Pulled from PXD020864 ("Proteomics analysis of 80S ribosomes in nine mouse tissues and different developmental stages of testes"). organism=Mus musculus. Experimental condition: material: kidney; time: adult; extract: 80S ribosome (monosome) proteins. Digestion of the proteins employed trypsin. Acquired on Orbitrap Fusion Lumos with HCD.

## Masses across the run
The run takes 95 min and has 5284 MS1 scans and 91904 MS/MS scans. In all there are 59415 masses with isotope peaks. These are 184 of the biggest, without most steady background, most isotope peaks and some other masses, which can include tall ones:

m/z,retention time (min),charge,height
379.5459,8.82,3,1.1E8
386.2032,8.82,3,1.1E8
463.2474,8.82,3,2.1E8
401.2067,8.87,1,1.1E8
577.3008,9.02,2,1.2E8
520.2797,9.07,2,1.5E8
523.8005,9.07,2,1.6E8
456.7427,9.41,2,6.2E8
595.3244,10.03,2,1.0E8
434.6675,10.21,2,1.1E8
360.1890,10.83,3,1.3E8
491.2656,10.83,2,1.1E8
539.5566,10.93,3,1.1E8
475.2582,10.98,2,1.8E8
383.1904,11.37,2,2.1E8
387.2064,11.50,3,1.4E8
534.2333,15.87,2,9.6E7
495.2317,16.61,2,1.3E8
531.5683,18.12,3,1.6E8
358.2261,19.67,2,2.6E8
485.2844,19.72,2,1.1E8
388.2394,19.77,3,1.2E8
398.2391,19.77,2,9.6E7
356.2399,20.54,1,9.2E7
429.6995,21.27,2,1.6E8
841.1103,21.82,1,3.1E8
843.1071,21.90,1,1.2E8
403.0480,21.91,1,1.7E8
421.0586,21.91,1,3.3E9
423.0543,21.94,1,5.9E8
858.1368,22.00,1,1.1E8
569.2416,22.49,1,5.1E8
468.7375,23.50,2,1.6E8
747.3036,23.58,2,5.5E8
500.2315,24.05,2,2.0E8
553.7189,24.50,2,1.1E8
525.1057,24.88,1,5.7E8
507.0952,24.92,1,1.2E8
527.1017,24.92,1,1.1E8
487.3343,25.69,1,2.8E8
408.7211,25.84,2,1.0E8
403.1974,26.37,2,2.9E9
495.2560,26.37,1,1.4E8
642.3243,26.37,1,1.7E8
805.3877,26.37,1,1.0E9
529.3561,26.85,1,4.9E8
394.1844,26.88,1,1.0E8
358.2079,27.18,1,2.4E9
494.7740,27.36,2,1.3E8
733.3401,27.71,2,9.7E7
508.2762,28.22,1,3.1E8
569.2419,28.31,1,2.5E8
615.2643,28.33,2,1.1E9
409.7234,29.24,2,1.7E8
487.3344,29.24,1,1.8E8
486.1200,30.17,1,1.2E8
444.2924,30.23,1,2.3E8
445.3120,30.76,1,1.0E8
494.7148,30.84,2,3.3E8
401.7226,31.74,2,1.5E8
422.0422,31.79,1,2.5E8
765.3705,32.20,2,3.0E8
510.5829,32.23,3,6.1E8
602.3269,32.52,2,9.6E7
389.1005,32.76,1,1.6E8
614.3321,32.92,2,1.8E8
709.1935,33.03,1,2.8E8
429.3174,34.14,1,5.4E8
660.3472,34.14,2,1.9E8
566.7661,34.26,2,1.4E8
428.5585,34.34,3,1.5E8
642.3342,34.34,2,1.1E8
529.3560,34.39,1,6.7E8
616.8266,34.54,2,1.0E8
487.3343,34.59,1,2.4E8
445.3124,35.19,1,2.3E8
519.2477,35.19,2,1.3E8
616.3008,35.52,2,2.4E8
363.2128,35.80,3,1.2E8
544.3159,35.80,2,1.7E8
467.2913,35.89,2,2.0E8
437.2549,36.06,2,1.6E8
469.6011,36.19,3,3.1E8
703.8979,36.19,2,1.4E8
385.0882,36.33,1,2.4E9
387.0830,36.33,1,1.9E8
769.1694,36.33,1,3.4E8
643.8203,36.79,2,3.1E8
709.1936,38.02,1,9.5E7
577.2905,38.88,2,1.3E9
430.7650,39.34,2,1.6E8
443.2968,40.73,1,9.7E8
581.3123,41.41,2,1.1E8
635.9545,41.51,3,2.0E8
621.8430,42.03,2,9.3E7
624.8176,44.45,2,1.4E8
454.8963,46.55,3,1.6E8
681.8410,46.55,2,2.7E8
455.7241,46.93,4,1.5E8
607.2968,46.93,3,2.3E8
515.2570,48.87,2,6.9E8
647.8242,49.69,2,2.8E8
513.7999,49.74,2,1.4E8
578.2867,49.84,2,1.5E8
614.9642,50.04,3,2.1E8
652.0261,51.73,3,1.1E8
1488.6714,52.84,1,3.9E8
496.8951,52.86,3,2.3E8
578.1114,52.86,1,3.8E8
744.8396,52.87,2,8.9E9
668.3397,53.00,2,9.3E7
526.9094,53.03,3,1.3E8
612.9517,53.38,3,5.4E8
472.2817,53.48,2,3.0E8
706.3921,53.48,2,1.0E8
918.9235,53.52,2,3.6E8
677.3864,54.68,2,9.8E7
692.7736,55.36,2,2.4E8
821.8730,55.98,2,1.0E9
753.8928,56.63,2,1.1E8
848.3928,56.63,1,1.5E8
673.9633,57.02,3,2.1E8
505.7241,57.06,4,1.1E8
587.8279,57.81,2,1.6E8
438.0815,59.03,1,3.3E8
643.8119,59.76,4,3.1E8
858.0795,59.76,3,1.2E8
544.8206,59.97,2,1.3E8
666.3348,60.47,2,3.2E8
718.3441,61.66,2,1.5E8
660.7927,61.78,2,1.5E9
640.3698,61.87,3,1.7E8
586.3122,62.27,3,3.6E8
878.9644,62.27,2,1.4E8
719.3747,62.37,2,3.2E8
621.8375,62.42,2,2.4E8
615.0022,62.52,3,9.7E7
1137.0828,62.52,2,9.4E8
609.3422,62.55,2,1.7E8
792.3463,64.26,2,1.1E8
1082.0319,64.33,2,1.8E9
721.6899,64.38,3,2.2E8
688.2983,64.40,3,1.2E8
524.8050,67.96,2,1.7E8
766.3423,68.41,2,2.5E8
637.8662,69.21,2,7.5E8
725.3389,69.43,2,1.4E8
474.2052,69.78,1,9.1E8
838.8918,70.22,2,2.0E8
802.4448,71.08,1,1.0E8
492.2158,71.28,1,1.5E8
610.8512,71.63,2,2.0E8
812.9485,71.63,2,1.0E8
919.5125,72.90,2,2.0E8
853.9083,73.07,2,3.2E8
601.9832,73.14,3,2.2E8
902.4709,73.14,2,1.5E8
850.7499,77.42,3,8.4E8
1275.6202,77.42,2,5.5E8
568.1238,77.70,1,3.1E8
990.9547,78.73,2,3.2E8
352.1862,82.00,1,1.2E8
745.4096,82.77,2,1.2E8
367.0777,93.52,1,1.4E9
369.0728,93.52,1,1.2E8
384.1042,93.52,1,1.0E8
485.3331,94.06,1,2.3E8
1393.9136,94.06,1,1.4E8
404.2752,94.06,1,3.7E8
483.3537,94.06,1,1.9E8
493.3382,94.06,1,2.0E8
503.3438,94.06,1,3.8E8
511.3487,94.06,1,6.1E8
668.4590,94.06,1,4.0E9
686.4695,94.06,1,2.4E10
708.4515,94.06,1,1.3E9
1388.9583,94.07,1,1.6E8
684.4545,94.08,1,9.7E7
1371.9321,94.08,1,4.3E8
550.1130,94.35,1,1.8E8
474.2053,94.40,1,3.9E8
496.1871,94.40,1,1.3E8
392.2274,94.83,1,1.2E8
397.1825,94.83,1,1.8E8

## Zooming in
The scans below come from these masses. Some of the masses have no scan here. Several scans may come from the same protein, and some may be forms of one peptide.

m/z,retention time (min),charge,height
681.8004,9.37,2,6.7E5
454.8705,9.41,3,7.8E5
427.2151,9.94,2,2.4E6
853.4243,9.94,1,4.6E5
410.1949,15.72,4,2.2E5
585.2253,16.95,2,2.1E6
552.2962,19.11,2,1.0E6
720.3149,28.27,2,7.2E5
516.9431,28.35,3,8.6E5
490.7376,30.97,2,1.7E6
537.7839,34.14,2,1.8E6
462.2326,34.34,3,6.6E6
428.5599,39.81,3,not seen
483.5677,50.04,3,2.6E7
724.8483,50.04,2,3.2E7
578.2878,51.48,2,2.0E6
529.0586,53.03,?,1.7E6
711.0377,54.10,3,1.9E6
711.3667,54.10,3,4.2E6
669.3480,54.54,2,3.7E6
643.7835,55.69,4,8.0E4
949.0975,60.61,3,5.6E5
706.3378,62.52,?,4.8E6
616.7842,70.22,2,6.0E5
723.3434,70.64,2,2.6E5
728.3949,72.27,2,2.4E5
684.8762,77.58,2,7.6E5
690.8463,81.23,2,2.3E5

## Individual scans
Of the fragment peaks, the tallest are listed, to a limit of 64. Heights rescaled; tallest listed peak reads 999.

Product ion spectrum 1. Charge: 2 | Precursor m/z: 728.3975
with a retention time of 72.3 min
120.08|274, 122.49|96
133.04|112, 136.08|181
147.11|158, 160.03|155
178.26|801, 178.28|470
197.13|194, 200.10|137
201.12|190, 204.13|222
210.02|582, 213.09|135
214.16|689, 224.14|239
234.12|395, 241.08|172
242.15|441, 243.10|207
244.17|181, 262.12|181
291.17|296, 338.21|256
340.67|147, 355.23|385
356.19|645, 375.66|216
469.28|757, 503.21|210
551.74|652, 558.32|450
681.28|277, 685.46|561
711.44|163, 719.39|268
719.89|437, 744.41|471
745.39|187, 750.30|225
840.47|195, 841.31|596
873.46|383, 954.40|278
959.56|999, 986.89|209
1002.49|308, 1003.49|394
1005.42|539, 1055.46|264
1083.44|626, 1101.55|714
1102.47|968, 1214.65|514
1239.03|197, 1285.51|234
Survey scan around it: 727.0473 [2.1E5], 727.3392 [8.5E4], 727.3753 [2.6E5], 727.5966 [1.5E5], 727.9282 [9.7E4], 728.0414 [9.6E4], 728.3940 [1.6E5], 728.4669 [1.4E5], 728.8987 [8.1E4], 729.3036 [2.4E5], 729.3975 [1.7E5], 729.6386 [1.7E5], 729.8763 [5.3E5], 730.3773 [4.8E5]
Annotation:
147.11 → y1
204.13 → y2
291.17 → y3
558.32 → y6
744.41 → y7
873.46 → y8
1002.49 → y9
1101.55 → y10
1214.65 → y11
242.15 → b2
355.23 → b3
224.14 → b2-H2O
338.21 → b3-NH3
214.16 → a2
719.39 → parent-H2O++
719.89 → parent-NH3++
Putative peptide: QLLVEEWGPLSGK
Probability: 99%

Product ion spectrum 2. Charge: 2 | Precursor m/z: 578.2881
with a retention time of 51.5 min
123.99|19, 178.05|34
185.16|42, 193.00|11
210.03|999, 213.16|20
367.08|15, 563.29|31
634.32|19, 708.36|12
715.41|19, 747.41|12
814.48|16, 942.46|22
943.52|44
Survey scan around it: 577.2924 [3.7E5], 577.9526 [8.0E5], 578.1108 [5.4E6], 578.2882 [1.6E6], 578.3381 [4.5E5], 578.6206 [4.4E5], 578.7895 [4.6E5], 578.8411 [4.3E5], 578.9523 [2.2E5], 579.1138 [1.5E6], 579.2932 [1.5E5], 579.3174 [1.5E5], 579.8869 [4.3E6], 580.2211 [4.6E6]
Annotation:
708.36 → y6
942.46 → y8
Putative peptide: VNSFMSTLEK
Probability: 60%

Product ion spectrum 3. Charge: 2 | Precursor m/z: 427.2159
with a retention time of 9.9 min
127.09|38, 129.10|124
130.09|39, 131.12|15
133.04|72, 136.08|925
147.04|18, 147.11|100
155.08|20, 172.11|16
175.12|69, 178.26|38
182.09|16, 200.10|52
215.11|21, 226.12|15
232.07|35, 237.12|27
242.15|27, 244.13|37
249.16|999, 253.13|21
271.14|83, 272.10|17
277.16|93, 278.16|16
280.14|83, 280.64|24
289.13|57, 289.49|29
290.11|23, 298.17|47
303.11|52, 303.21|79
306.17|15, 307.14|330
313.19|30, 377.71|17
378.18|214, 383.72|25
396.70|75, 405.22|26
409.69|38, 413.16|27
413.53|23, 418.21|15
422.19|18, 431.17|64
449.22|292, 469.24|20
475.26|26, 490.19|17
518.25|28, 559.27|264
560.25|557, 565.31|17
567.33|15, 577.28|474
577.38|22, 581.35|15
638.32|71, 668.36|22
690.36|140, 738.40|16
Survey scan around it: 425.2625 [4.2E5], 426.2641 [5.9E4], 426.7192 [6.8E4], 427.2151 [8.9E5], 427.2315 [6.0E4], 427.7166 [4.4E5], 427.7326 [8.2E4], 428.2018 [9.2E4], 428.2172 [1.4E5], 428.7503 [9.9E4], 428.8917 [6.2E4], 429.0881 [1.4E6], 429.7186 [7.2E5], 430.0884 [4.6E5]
Annotation:
147.11 → y1
307.14 → y2
378.18 → y3
449.22 → y4
577.28 → y5
690.36 → y6
277.16 → b2
405.22 → b3
129.10 → y1-H2O
130.09 → y1-NH3
289.13 → y2-H2O
290.11 → y2-NH3
560.25 → y5-NH3
249.16 → a2
418.21 → parent-H2O++
172.11 → int. QA-CO
200.10 → int. QA
232.07 → int. AC[Carbamidomethyl]
242.15 → int. IQ
271.14 → int. QAA
303.11 → int. AAC[Carbamidomethyl]
431.17 → int. QAAC[Carbamidomethyl]
133.04 → immonium C(cam)
136.08 → immonium Y
Putative peptide: YIQAAC[Carbamidomethyl]K
Probability: 99%

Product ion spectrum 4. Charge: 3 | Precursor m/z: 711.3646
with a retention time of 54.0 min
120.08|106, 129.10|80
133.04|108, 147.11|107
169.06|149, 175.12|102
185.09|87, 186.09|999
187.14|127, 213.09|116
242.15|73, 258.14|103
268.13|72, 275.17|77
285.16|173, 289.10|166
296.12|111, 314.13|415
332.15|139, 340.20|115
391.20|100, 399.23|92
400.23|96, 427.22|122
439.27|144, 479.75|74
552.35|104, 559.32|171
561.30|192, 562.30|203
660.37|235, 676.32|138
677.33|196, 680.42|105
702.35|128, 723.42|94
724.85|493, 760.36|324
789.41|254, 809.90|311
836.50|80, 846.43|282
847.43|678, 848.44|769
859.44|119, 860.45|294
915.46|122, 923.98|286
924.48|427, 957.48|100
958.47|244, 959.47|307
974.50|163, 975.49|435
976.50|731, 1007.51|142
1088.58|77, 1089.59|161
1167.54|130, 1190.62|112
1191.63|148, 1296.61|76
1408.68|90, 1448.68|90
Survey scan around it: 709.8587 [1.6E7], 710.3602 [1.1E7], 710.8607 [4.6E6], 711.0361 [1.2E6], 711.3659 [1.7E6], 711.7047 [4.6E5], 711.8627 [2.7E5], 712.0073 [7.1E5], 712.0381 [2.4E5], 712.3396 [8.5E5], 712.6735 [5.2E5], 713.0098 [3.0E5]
Annotation:
147.11 → y1
275.17 → y2
559.32 → y5
660.37 → y6
789.41 → y7
860.45 → y8
1007.51 → y9
1167.54 → y10
1296.61 → y11
924.48 → y16++
186.09 → b2
285.16 → b3
723.42 → b7
836.50 → b8
129.10 → y1-H2O
258.14 → y2-NH3
915.46 → y16-H2O++
169.06 → b2-NH3
268.13 → b3-NH3
340.20 → int. PNK
439.27 → int. VPNK
552.35 → int. PNKVI
120.08 → immonium F
133.04 → immonium C(cam)
Putative peptide: ANVPNKVIQ[Deamidated]C[Carbamidomethyl]FAETGQVQK
Probability: 85%
Alternatives: ANVPNKVIQC[Carbamidomethyl]FAETGQVQK via the M+1 peak 15%

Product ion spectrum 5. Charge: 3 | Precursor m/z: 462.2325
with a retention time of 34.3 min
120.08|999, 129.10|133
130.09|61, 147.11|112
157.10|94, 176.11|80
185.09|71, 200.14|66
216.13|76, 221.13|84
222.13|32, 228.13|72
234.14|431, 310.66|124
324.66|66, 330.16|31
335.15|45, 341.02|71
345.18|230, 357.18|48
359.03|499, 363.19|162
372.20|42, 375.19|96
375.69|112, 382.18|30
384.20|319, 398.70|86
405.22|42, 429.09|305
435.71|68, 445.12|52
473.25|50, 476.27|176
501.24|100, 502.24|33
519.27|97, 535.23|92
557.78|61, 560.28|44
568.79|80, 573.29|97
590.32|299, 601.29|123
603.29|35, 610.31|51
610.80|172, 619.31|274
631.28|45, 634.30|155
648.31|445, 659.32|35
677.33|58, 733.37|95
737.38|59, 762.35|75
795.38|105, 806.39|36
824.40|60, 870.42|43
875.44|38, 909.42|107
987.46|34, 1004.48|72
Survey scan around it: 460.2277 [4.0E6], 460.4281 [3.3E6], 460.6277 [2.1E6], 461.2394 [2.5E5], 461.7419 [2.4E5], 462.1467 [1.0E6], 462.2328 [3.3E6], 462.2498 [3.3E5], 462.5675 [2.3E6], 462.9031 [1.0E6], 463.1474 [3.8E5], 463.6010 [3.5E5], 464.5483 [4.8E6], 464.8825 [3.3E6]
Annotation:
147.11 → y1
234.14 → y2
363.19 → y3
476.27 → y4
590.32 → y5
737.38 → y6
568.79 → y9++
619.31 → y10++
405.22 → b3
519.27 → b4
648.31 → b5
324.66 → b5++
795.38 → b6
909.42 → b7
129.10 → y1-H2O
130.09 → y1-NH3
216.13 → y2-H2O
345.18 → y3-H2O
573.29 → y5-NH3
560.28 → y9-NH3++
610.31 → y10-H2O++
502.24 → b4-NH3
631.28 → b5-NH3
221.13 → a2
200.14 → int. NL-CO
228.13 → int. NL
357.18 → int. NLE
372.20 → int. TRN
501.24 → int. TRNE
120.08 → immonium F
Putative peptide: FTRNEFNLESK
Probability: 99%

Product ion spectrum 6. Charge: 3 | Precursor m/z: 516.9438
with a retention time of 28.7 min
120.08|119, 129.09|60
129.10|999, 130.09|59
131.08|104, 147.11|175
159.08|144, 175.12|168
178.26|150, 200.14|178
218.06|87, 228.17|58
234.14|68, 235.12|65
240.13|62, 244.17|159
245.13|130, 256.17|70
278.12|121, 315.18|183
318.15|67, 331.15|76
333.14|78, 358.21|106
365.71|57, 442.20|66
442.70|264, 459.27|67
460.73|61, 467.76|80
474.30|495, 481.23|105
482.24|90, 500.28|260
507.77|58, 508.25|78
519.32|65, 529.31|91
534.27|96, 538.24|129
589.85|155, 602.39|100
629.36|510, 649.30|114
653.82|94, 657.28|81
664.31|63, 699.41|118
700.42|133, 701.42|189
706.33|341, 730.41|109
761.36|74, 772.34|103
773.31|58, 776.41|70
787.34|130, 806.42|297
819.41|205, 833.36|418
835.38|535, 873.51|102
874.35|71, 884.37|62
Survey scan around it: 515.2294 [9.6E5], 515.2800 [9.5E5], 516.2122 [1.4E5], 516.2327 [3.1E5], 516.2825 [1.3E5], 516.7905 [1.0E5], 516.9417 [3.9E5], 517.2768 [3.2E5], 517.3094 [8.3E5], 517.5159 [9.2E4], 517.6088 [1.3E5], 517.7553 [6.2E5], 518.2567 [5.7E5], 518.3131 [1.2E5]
Annotation:
147.11 → y1
629.36 → y5
315.18 → y5++
730.41 → y6
365.71 → y6++
278.12 → b2
538.24 → b4
318.15 → b5++
706.33 → b6
819.41 → b7
460.73 → b8++
129.10 → y1-H2O
130.09 → y1-NH3
Putative peptide: [Carbamyl]-PHPYPALTPEQKK
Probability: 85%

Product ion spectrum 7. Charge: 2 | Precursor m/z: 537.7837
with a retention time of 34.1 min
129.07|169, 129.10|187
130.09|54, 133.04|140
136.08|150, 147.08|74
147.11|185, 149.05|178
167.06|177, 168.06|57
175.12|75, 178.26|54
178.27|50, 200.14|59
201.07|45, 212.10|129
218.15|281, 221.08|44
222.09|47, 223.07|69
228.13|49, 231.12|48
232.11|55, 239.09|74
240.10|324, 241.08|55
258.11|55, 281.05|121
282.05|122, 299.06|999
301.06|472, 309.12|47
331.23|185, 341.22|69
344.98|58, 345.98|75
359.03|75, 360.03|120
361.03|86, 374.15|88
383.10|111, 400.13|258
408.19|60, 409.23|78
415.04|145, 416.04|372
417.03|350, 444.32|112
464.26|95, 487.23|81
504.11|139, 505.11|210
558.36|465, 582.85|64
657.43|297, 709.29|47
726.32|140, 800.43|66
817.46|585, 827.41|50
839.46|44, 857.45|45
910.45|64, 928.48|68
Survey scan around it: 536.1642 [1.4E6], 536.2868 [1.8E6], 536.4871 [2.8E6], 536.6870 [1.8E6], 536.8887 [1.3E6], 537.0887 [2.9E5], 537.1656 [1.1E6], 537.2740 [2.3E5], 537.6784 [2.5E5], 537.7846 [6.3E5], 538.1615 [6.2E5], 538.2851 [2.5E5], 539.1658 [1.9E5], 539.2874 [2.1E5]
Annotation:
147.11 → y1
218.15 → y2
331.23 → y3
444.32 → y4
558.36 → y5
657.43 → y6
817.46 → y7
409.23 → y7++
258.11 → b2
129.10 → y1-H2O
130.09 → y1-NH3
200.14 → y2-H2O
800.43 → y7-NH3
240.10 → b2-H2O
241.08 → b2-NH3
400.13 → b3-H2O
910.45 → b8-H2O
341.22 → int. NLL
374.15 → int. C[Carbamidomethyl]VN
487.23 → int. C[Carbamidomethyl]VNL
133.04 → immonium C(cam)
Putative peptide: EQC[Carbamidomethyl]VNLLAK
Probability: 99%

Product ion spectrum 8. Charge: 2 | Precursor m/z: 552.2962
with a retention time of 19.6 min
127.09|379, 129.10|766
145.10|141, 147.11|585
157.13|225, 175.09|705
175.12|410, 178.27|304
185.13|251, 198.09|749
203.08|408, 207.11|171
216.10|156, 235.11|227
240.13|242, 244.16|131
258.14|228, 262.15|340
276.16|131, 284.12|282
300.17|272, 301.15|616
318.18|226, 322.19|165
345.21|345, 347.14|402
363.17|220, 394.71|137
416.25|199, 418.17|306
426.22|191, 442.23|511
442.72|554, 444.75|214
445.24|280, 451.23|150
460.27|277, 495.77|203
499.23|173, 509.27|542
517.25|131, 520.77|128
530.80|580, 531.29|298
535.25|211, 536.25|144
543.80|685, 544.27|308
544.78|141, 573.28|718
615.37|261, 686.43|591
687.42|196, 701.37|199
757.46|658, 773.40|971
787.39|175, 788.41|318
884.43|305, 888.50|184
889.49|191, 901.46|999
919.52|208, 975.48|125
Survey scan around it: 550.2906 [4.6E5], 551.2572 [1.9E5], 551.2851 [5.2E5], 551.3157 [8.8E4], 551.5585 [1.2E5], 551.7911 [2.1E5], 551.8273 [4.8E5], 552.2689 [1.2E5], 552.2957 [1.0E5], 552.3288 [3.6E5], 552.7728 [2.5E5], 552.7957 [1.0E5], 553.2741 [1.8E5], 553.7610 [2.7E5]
Annotation:
147.11 → y1
345.21 → y3
416.25 → y4
615.37 → y6
686.43 → y7
757.46 → y8
888.50 → y9
444.75 → y9++
216.10 → b2
347.14 → b3
418.17 → b4
129.10 → y1-H2O
198.09 → b2-H2O
Putative peptide: [Carbamyl]-TAMAAAKAPTK
Probability: 90%

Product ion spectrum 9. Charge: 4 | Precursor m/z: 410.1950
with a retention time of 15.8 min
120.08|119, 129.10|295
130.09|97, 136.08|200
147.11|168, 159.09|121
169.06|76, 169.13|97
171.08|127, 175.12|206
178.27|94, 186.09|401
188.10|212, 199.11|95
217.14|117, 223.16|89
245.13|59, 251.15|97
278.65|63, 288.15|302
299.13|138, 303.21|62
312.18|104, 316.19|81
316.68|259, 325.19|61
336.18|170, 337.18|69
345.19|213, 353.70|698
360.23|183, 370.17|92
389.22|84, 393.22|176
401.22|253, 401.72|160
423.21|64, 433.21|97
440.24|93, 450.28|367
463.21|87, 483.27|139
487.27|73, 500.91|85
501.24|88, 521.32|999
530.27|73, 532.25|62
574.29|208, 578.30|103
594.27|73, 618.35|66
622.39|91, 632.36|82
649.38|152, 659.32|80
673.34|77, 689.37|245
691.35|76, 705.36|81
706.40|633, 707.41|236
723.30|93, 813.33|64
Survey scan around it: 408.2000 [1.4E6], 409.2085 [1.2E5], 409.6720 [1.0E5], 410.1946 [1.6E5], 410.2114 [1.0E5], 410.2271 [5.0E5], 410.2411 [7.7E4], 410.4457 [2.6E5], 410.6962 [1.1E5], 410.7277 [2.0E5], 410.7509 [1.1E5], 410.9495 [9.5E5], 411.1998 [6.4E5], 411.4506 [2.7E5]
Annotation:
175.12 → y1
288.15 → y4++
463.21 → y10+++
500.91 → y11+++
251.15 → b2
532.25 → b8++
223.16 → a2
120.08 → immonium F
136.08 → immonium Y
501.24 → y11+++ isotope
Putative peptide: HLYFAC[Carbamidomethyl]RDDRER
Probability: 90%

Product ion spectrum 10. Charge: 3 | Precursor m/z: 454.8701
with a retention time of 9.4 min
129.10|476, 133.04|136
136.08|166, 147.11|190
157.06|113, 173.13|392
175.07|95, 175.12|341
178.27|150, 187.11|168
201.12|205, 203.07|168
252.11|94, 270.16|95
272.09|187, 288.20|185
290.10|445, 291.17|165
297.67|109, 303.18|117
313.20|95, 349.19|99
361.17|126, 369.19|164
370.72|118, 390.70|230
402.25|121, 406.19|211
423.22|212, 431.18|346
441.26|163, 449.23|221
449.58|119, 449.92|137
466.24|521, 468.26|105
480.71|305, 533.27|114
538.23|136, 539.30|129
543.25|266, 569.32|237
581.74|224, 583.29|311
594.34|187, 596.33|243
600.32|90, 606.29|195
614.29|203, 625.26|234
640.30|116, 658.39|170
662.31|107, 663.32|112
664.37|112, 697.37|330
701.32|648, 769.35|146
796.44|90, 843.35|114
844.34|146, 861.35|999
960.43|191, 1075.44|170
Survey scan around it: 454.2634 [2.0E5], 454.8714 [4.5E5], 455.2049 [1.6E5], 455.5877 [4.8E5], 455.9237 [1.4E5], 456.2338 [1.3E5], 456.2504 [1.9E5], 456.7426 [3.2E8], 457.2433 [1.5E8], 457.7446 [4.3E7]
Annotation:
147.11 → y1
291.17 → y3
406.19 → y4
543.25 → y5
614.29 → y6
701.32 → y7
861.35 → y8
431.18 → y8++
960.43 → y9
480.71 → y9++
1075.44 → y10
538.23 → y10++
581.74 → y11++
625.26 → y12++
201.12 → b2
129.10 → y1-H2O
843.35 → y8-H2O
173.13 → a2
272.09 → int. SSD-H2O
290.10 → int. SSD
133.04 → immonium C(cam)
Putative peptide: LSSDVC[Carbamidomethyl]SAHDGSK
Probability: 99%
Further peaks fit a co-eluting peptide: RGVQQVTGHGGLR (3+), giving y1 175.12, y2 288.20, b3 313.20, y4 402.25, b4 441.26, b5 569.32, y6 596.33, y7 697.37, y8 796.44

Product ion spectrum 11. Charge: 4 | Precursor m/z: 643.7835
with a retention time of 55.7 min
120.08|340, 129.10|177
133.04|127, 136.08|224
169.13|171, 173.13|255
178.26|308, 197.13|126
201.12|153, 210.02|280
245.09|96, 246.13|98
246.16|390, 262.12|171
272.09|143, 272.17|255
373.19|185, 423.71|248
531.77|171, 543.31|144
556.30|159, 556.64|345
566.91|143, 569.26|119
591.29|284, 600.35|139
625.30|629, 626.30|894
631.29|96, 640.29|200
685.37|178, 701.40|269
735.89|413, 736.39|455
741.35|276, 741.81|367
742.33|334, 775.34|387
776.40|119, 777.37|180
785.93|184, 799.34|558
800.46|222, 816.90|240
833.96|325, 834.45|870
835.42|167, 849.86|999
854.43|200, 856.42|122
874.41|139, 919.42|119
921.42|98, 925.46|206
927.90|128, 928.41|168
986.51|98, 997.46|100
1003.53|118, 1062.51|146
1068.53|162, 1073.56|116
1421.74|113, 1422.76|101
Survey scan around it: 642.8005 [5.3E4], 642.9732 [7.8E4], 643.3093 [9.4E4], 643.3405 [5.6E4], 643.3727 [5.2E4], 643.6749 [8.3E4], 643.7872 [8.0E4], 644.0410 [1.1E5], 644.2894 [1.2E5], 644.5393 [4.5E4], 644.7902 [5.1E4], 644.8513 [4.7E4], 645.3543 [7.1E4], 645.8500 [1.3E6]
Annotation:
272.17 → y2
569.26 → y4
640.29 → y5
741.35 → y6
854.43 → y7
925.46 → y8
1062.51 → y9
531.77 → y9++
741.81 → y12++
799.34 → y13++
849.86 → y14++
566.91 → y14+++
927.90 → y16++
631.29 → b5
775.34 → b7
874.41 → b8
133.04 → a1
928.41 → y16++ isotope
Putative peptide: C[Carbamidomethyl]NKDLSGVTDC[Carbamidomethyl]MEHALTAC[Carbamidomethyl]HPR
Probability: 99%

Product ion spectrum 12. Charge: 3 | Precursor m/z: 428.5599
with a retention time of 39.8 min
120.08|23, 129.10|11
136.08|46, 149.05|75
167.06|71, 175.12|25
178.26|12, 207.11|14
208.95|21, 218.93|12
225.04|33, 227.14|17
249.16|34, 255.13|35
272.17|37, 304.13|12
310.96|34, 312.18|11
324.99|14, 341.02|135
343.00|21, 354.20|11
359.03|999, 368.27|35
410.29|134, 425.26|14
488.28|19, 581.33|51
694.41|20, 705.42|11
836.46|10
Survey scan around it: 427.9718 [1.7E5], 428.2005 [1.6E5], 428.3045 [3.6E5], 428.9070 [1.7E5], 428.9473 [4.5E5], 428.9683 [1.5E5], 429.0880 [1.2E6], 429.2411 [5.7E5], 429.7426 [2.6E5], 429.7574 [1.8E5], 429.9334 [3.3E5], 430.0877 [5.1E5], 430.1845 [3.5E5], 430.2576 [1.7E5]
Annotation:
705.42 → y6
836.46 → y7
129.10 → y1-H2O
120.08 → immonium F
Putative peptide: VNSFMSTLEKK
Probability: 60%

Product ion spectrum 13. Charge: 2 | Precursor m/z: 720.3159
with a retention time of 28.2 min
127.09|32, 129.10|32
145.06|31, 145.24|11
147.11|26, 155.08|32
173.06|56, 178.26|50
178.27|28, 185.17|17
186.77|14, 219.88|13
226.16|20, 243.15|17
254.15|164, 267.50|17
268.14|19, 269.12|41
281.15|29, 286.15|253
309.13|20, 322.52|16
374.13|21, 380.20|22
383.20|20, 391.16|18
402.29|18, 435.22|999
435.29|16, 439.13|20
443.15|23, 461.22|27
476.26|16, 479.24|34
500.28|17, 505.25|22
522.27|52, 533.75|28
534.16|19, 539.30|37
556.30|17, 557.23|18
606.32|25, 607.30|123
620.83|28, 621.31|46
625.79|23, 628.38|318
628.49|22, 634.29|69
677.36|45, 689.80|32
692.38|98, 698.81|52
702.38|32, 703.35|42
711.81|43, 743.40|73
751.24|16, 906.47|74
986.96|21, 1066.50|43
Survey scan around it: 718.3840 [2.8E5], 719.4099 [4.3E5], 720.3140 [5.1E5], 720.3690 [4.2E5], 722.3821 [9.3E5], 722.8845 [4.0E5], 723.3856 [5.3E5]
Annotation:
147.11 → y1
402.29 → y3
628.38 → y5
743.40 → y6
906.47 → y7
1066.50 → y8
533.75 → y8++
634.29 → y10++
173.06 → b1
374.13 → b3
534.16 → b4
129.10 → y1-H2O
625.79 → y10-NH3++
145.06 → a1
711.81 → parent-NH3++
383.20 → int. PER
439.13 → int. C[Carbamidomethyl]YD
Putative peptide: [Carbamyl]-ESNC[Carbamidomethyl]YDPERVK
Probability: 85%

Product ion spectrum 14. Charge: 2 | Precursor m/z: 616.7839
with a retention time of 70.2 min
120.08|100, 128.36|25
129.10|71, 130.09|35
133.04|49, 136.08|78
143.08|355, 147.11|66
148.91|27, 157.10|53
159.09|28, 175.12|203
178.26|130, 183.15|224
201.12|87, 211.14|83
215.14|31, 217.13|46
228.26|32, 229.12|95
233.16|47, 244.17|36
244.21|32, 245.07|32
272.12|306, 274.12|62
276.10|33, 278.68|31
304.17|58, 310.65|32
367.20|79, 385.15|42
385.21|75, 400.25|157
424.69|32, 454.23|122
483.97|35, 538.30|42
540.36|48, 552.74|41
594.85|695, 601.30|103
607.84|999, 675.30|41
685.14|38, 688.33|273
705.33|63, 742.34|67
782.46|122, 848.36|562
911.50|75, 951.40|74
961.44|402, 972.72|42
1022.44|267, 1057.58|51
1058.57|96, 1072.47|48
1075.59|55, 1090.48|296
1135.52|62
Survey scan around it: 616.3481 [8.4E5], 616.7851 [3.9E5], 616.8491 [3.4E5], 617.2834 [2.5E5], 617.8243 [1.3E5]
Annotation:
147.11 → y1
367.20 → y3
454.23 → y4
601.30 → y5
688.33 → y6
848.36 → y7
424.69 → y7++
961.44 → y8
1090.48 → y9
143.08 → b1
272.12 → b2
385.21 → b3
129.10 → y1-H2O
130.09 → y1-NH3
1072.47 → y9-H2O
120.08 → immonium F
133.04 → immonium C(cam)
136.08 → immonium Y
Putative peptide: [Carbamyl]-VELC[Carbamidomethyl]SFSGYK
Probability: 80%

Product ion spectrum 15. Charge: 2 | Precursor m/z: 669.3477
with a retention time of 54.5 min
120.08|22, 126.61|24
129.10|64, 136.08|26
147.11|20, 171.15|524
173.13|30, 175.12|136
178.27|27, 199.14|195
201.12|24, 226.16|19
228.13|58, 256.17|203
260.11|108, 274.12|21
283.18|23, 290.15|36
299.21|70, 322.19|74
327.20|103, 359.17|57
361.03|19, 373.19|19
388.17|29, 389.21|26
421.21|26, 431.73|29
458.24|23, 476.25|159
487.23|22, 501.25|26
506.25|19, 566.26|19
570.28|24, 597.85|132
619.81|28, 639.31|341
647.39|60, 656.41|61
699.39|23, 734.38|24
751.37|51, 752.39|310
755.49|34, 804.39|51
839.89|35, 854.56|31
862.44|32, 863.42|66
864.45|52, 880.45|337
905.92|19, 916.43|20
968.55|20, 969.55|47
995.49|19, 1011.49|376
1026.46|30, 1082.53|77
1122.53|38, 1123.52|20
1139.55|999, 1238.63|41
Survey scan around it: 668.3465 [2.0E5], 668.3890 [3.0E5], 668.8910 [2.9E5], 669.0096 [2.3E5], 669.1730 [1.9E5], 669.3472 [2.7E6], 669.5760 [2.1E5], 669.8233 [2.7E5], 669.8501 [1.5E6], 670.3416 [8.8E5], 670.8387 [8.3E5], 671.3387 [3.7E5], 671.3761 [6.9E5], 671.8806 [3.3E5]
Annotation:
175.12 → y1
290.15 → y2
389.21 → y3
476.25 → y4
639.31 → y5
752.39 → y6
880.45 → y7
1011.49 → y8
506.25 → y8++
1082.53 → y9
1139.55 → y10
570.28 → y10++
1238.63 → y11
619.81 → y11++
199.14 → b2
256.17 → b3
327.20 → b4
458.24 → b5
699.39 → b7
734.38 → y6-H2O
863.42 → y7-NH3
431.73 → y7-H2O++
1122.53 → y10-NH3
171.15 → a2
299.21 → a4
228.13 → int. VGA
260.11 → int. MQ
359.17 → int. VGAM
373.19 → int. MQL
388.17 → int. GAMQ
136.08 → immonium Y
Putative peptide: VVGAMQLYSVDR
Probability: 99%

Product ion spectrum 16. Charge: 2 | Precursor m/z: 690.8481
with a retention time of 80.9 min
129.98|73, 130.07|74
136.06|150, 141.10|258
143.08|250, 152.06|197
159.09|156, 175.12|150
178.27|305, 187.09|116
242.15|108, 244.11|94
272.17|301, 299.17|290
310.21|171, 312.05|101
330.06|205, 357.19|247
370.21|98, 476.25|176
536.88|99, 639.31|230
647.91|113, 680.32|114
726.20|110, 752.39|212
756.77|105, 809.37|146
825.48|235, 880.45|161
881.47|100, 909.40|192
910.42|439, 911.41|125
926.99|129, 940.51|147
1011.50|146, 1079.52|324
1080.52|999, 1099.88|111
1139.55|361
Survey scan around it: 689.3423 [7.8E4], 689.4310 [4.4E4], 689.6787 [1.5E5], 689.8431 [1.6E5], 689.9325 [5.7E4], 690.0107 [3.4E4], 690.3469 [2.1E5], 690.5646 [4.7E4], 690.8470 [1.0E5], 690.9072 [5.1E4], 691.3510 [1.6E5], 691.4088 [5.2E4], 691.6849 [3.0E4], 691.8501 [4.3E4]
Compared with scan 15, this peptide measures about 43.00 Da heavier. Shared peaks include that scan's y1, y4, y5, y6, y7, y8 and y10. Shifted by that mass: that scan's b2 to 242.15, b3 to 299.17, b4 to 370.21.
Annotation:
175.12 → y1
476.25 → y4
639.31 → y5
752.39 → y6
880.45 → y7
1011.50 → y8
1139.55 → y10
143.08 → b1
242.15 → b2
299.17 → b3
370.21 → b4
Putative peptide: [Carbamyl]-VVGAMQLYSVDR
Probability: 85%

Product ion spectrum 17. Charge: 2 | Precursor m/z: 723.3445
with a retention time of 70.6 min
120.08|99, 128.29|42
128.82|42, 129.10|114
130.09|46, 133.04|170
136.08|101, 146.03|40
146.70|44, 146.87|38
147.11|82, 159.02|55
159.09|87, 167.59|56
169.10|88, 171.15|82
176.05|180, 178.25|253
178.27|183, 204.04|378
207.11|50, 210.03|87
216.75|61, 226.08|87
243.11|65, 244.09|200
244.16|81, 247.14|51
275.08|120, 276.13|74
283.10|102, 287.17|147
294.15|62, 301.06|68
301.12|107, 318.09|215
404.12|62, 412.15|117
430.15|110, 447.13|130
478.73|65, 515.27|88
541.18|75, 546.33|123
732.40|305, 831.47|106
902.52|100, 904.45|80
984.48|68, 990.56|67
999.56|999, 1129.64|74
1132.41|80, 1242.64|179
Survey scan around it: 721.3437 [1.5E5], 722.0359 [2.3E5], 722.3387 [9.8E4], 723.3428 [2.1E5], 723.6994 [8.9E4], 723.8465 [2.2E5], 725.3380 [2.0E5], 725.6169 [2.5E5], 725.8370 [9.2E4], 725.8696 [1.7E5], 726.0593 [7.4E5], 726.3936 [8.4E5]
Annotation:
147.11 → y1
546.33 → y5
732.40 → y6
831.47 → y7
999.56 → y9
1242.64 → y11
204.04 → b1
318.09 → b2
447.13 → b3
129.10 → y1-H2O
130.09 → y1-NH3
301.06 → b2-NH3
176.05 → a1
169.10 → int. PA
226.08 → int. NE-H2O
244.09 → int. NE
133.04 → immonium C(cam)
159.09 → immonium W
Putative peptide: [Carbamyl]-C[Carbamidomethyl]NEPAVWSQLAK
Probability: 90%

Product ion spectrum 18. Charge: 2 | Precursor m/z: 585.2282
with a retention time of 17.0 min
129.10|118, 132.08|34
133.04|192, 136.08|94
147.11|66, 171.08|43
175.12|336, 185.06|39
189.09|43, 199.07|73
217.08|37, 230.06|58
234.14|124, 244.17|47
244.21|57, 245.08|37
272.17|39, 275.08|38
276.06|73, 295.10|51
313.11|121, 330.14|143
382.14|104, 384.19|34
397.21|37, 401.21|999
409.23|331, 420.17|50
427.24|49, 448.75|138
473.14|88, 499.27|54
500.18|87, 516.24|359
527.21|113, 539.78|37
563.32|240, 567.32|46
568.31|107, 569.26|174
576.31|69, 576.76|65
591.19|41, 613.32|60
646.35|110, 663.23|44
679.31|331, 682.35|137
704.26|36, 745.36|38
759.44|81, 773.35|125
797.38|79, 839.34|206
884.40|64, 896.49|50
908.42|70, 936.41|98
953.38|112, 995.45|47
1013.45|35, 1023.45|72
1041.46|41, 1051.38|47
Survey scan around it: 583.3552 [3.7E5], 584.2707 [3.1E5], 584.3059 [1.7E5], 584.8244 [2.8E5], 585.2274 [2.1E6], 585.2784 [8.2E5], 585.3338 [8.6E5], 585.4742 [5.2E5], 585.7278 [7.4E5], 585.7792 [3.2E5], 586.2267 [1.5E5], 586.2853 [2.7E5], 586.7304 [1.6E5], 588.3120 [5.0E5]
Annotation:
175.12 → y1
401.21 → y3
516.24 → y4
679.31 → y5
839.34 → y6
420.17 → y6++
953.38 → y7
217.08 → b2
384.19 → y3-NH3
199.07 → b2-H2O
313.11 → b3-H2O
473.14 → b4-H2O
189.09 → a2
275.08 → int. NC[Carbamidomethyl]
133.04 → immonium C(cam)
136.08 → immonium Y
Putative peptide: ESNC[Carbamidomethyl]YDPER
Probability: 99%

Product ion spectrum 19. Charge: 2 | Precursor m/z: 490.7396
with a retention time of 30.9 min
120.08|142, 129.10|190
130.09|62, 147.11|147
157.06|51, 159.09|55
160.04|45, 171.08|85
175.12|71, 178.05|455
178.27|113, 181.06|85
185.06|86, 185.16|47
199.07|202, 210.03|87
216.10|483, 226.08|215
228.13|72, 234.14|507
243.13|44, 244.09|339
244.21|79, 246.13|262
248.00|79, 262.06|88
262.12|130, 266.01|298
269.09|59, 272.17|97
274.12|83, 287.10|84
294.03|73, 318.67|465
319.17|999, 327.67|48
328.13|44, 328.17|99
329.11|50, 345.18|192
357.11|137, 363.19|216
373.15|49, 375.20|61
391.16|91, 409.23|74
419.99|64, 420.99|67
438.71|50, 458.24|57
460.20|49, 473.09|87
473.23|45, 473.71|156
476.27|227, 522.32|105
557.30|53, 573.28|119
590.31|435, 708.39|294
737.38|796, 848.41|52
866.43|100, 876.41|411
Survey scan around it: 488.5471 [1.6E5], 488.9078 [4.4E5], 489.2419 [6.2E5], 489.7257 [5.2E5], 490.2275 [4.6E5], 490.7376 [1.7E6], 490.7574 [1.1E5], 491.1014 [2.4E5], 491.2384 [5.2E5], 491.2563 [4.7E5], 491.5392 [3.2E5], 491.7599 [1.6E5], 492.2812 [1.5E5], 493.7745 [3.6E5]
Compared with scan 5, this peptide measures about 404.21 Da lighter. Recurring here: that scan's y1, y2, y3, y4, y5 and y6. Shifted by that mass: scan 5's b5 to 244.09 (b2 here), b6 to 391.16 (b3 here).
Annotation:
147.11 → y1
234.14 → y2
363.19 → y3
476.27 → y4
590.31 → y5
737.38 → y6
866.43 → y7
244.09 → b2
391.16 → b3
129.10 → y1-H2O
130.09 → y1-NH3
345.18 → y3-H2O
573.28 → y5-NH3
848.41 → y7-H2O
226.08 → b2-H2O
373.15 → b3-H2O
216.10 → a2
375.20 → int. FNL
120.08 → immonium F
Putative peptide: NEFNLESK
Probability: 99%

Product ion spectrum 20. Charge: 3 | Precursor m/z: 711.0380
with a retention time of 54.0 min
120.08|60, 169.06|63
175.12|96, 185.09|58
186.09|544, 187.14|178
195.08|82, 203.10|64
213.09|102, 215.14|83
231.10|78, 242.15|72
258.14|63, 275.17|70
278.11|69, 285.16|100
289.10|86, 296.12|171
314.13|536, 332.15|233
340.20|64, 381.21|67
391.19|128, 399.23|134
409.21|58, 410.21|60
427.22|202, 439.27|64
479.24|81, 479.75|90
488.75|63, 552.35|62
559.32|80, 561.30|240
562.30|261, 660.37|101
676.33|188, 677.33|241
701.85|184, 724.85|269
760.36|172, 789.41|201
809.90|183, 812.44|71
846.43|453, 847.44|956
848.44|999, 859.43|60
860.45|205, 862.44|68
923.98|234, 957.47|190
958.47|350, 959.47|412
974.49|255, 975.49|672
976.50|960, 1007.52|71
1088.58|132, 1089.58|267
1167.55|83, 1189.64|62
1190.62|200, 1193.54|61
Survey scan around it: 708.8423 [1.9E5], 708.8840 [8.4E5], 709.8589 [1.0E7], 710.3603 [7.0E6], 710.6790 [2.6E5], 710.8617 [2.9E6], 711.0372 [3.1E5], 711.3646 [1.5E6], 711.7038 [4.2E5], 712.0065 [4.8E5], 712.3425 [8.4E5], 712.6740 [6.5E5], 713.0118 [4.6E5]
Relative to scan 4, this peptide measures about 0.98 Da lighter. The peaks in common include scan 4's b3, y2, y5, y6, y7, y8, y9 and y10. Shifted by that mass, divided by the ion's charge: that scan's y16++ to 923.98.
Annotation:
275.17 → y2
559.32 → y5
660.37 → y6
789.41 → y7
860.45 → y8
1007.52 → y9
1167.55 → y10
923.98 → y16++
186.09 → b2
285.16 → b3
258.14 → y2-NH3
169.06 → b2-NH3
120.08 → immonium F
Putative peptide: ANVPNKVIQC[Carbamidomethyl]FAETGQVQK
Probability: 99%
Further peaks fit a co-eluting peptide: ETTIQGLDGLSER (2+), giving y1 175.12, b2 231.10, b3 332.15, y3 391.19, y5 561.30, y6 676.33, y8 846.43, y9 974.49

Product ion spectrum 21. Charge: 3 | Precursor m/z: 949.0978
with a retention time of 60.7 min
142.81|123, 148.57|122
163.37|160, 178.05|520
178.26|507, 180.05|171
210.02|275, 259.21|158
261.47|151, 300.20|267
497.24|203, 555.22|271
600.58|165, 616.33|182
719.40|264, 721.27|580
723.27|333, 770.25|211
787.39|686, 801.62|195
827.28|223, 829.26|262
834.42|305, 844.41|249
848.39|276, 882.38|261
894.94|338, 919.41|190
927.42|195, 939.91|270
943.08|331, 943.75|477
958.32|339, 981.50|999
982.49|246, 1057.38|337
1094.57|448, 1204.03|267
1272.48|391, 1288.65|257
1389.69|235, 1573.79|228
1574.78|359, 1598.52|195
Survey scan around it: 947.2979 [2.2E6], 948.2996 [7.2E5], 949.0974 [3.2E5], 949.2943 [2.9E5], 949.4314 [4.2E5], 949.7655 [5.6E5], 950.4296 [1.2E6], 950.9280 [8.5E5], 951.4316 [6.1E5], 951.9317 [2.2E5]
Annotation:
719.40 → y7
834.42 → y8
981.50 → y9
1094.57 → y10
616.33 → y11++
1288.65 → y12
1389.69 → y13
1573.79 → y15
787.39 → y15++
844.41 → y16++
894.94 → y17++
555.22 → b5
958.32 → b8
1057.38 → b9
1272.48 → b11
943.08 → parent-H2O+++
1574.78 → y15 isotope
Putative peptide: SNTHDDC[Carbamidomethyl]QVTNPSTGHLFDLSSLSGR
Probability: 90%

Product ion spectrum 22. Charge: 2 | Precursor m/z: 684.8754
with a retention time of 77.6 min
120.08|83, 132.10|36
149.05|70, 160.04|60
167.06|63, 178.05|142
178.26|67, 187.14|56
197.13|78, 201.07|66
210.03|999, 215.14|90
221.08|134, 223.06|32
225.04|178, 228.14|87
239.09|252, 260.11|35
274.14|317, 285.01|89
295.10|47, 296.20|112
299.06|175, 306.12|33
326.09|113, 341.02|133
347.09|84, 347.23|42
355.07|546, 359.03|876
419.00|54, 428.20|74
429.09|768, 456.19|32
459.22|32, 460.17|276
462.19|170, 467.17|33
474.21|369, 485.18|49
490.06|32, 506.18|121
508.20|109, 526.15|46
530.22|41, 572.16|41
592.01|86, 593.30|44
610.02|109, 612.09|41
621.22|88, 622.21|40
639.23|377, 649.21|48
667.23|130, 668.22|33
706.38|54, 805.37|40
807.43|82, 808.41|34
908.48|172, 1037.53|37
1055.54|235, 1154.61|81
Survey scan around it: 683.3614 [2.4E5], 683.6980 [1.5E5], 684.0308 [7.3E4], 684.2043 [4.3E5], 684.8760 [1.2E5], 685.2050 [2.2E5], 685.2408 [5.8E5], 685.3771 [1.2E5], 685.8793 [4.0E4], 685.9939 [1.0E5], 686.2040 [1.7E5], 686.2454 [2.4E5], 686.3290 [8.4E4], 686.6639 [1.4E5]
Annotation:
347.23 → y3
593.30 → y5
706.38 → y6
807.43 → y7
908.48 → y8
1055.54 → y9
1154.61 → y10
215.14 → b2
1037.53 → y9-H2O
197.13 → b2-H2O
296.20 → b3-H2O
187.14 → a2
120.08 → immonium F
Putative peptide: LTVFTTLMDVTK
Probability: 90%

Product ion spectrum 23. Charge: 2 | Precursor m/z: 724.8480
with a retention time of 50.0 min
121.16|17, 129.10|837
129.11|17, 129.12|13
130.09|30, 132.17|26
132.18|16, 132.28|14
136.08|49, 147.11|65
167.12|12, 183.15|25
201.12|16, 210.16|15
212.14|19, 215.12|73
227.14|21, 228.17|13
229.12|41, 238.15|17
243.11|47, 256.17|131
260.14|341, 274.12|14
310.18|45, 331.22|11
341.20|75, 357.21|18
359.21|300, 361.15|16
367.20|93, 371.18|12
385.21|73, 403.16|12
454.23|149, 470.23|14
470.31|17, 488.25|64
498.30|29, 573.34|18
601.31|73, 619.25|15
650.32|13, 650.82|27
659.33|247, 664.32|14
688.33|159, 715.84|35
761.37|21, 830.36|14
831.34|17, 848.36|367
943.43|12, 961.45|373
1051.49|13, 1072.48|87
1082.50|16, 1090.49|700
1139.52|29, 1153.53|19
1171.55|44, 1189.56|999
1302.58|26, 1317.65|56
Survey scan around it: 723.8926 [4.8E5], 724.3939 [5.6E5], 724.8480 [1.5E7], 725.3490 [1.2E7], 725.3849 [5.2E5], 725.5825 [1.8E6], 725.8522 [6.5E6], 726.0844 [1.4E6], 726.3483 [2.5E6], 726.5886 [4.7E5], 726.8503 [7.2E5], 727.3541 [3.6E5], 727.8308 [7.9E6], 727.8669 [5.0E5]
Annotation:
147.11 → y1
310.18 → y2
367.20 → y3
454.23 → y4
688.33 → y6
848.36 → y7
961.45 → y8
1090.49 → y9
1189.56 → y10
1317.65 → y11
659.33 → y11++
260.14 → b2
359.21 → b3
488.25 → b4
761.37 → b6
1082.50 → b9
1139.52 → b10
1302.58 → b11
129.10 → y1-H2O
130.09 → y1-NH3
830.36 → y7-H2O
831.34 → y7-NH3
943.43 → y8-H2O
1072.48 → y9-H2O
1171.55 → y10-H2O
650.32 → y11-H2O++
650.82 → y11-NH3++
243.11 → b2-NH3
341.20 → b3-H2O
331.22 → a3
715.84 → parent-H2O++
201.12 → int. VE-CO
228.17 → int. KV
229.12 → int. VE
274.12 → int. LC[Carbamidomethyl]
357.21 → int. KVE
361.15 → int. LC[Carbamidomethyl]S
136.08 → immonium Y
Putative peptide: MKVELC[Carbamidomethyl]SFSGYK
Probability: 99%

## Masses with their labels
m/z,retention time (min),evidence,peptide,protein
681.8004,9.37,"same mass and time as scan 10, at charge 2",LSSDVC[Carbamidomethyl]SAHDGSK,Igf2r
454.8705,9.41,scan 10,LSSDVC[Carbamidomethyl]SAHDGSK,Igf2r
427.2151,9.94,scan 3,YIQAAC[Carbamidomethyl]K,Cltc
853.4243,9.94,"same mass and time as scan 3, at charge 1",YIQAAC[Carbamidomethyl]K,Cltc
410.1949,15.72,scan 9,HLYFAC[Carbamidomethyl]RDDRER,Glg1
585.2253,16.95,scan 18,ESNC[Carbamidomethyl]YDPER,Cltc
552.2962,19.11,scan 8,[Carbamyl]-TAMAAAKAPTK,Rpl24
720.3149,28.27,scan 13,[Carbamyl]-ESNC[Carbamidomethyl]YDPERVK,Cltc
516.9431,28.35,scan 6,[Carbamyl]-PHPYPALTPEQKK,Aldoa
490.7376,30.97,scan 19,NEFNLESK,Rab11b (or a close relative)
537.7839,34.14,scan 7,EQC[Carbamidomethyl]VNLLAK,Nccrp1
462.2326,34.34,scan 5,FTRNEFNLESK,Rab11b (or a close relative)
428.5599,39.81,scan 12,VNSFMSTLEKK (uncertain),"Apoa4, if the peptide is right"
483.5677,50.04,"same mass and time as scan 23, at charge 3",MKVELC[Carbamidomethyl]SFSGYK,Rpl24
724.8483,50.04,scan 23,MKVELC[Carbamidomethyl]SFSGYK,Rpl24
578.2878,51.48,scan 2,VNSFMSTLEK (uncertain),"Apoa4, if the peptide is right"
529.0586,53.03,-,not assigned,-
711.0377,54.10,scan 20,ANVPNKVIQC[Carbamidomethyl]FAETGQVQK,Cltc
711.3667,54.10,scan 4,ANVPNKVIQ[Deamidated]C[Carbamidomethyl]FAETGQVQK,Cltc
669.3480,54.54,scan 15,VVGAMQLYSVDR,Cltc
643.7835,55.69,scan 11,C[Carbamidomethyl]NKDLSGVTDC[Carbamidomethyl]MEHALTAC[Carbamidomethyl]HPR,Rdh16
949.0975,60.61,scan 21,SNTHDDC[Carbamidomethyl]QVTNPSTGHLFDLSSLSGR,Igf2r
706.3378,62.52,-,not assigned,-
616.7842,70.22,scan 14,[Carbamyl]-VELC[Carbamidomethyl]SFSGYK (uncertain),"Rpl24, if the peptide is right"
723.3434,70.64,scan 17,[Carbamyl]-C[Carbamidomethyl]NEPAVWSQLAK,Cltc
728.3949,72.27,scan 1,QLLVEEWGPLSGK,Nccrp1
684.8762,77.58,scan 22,LTVFTTLMDVTK,Asah1
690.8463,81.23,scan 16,[Carbamyl]-VVGAMQLYSVDR,Cltc

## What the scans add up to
- Scans 1 and 7: 2 peptides of F-box only protein 50 (Nccrp1, G3X9C2). These scans cover residues 62-74 and 147-155 of its 266 residues.
- Scans 3, 4, 13, 15, 16, 17, 18 and 20: 6 peptides of Clathrin heavy chain 1 (Cltc, Q68FD5). These scans cover residues 177-188, 482-500, 731-737, 750-760 and 1102-1113 of its 1675 residues.
- Scans 5 and 19: 2 peptides of Ras-related protein Rab-11B (Rab11b, P46638). These scans cover residues 31-41 of its 218 residues. Each could also come from a close relative.
- Scans 8 and 23: 2 peptides of Large ribosomal subunit protein eL24 (Rpl24, Q8BP67). These scans cover residues 1-12 and 125-135 of its 157 residues. Scan 14 may belong here too.
- Scans 10 and 21: 2 peptides of Cation-independent mannose-6-phosphate receptor (Igf2r, Q07113). These scans cover residues 1258-1270 and 1503-1528 of its 2483 residues.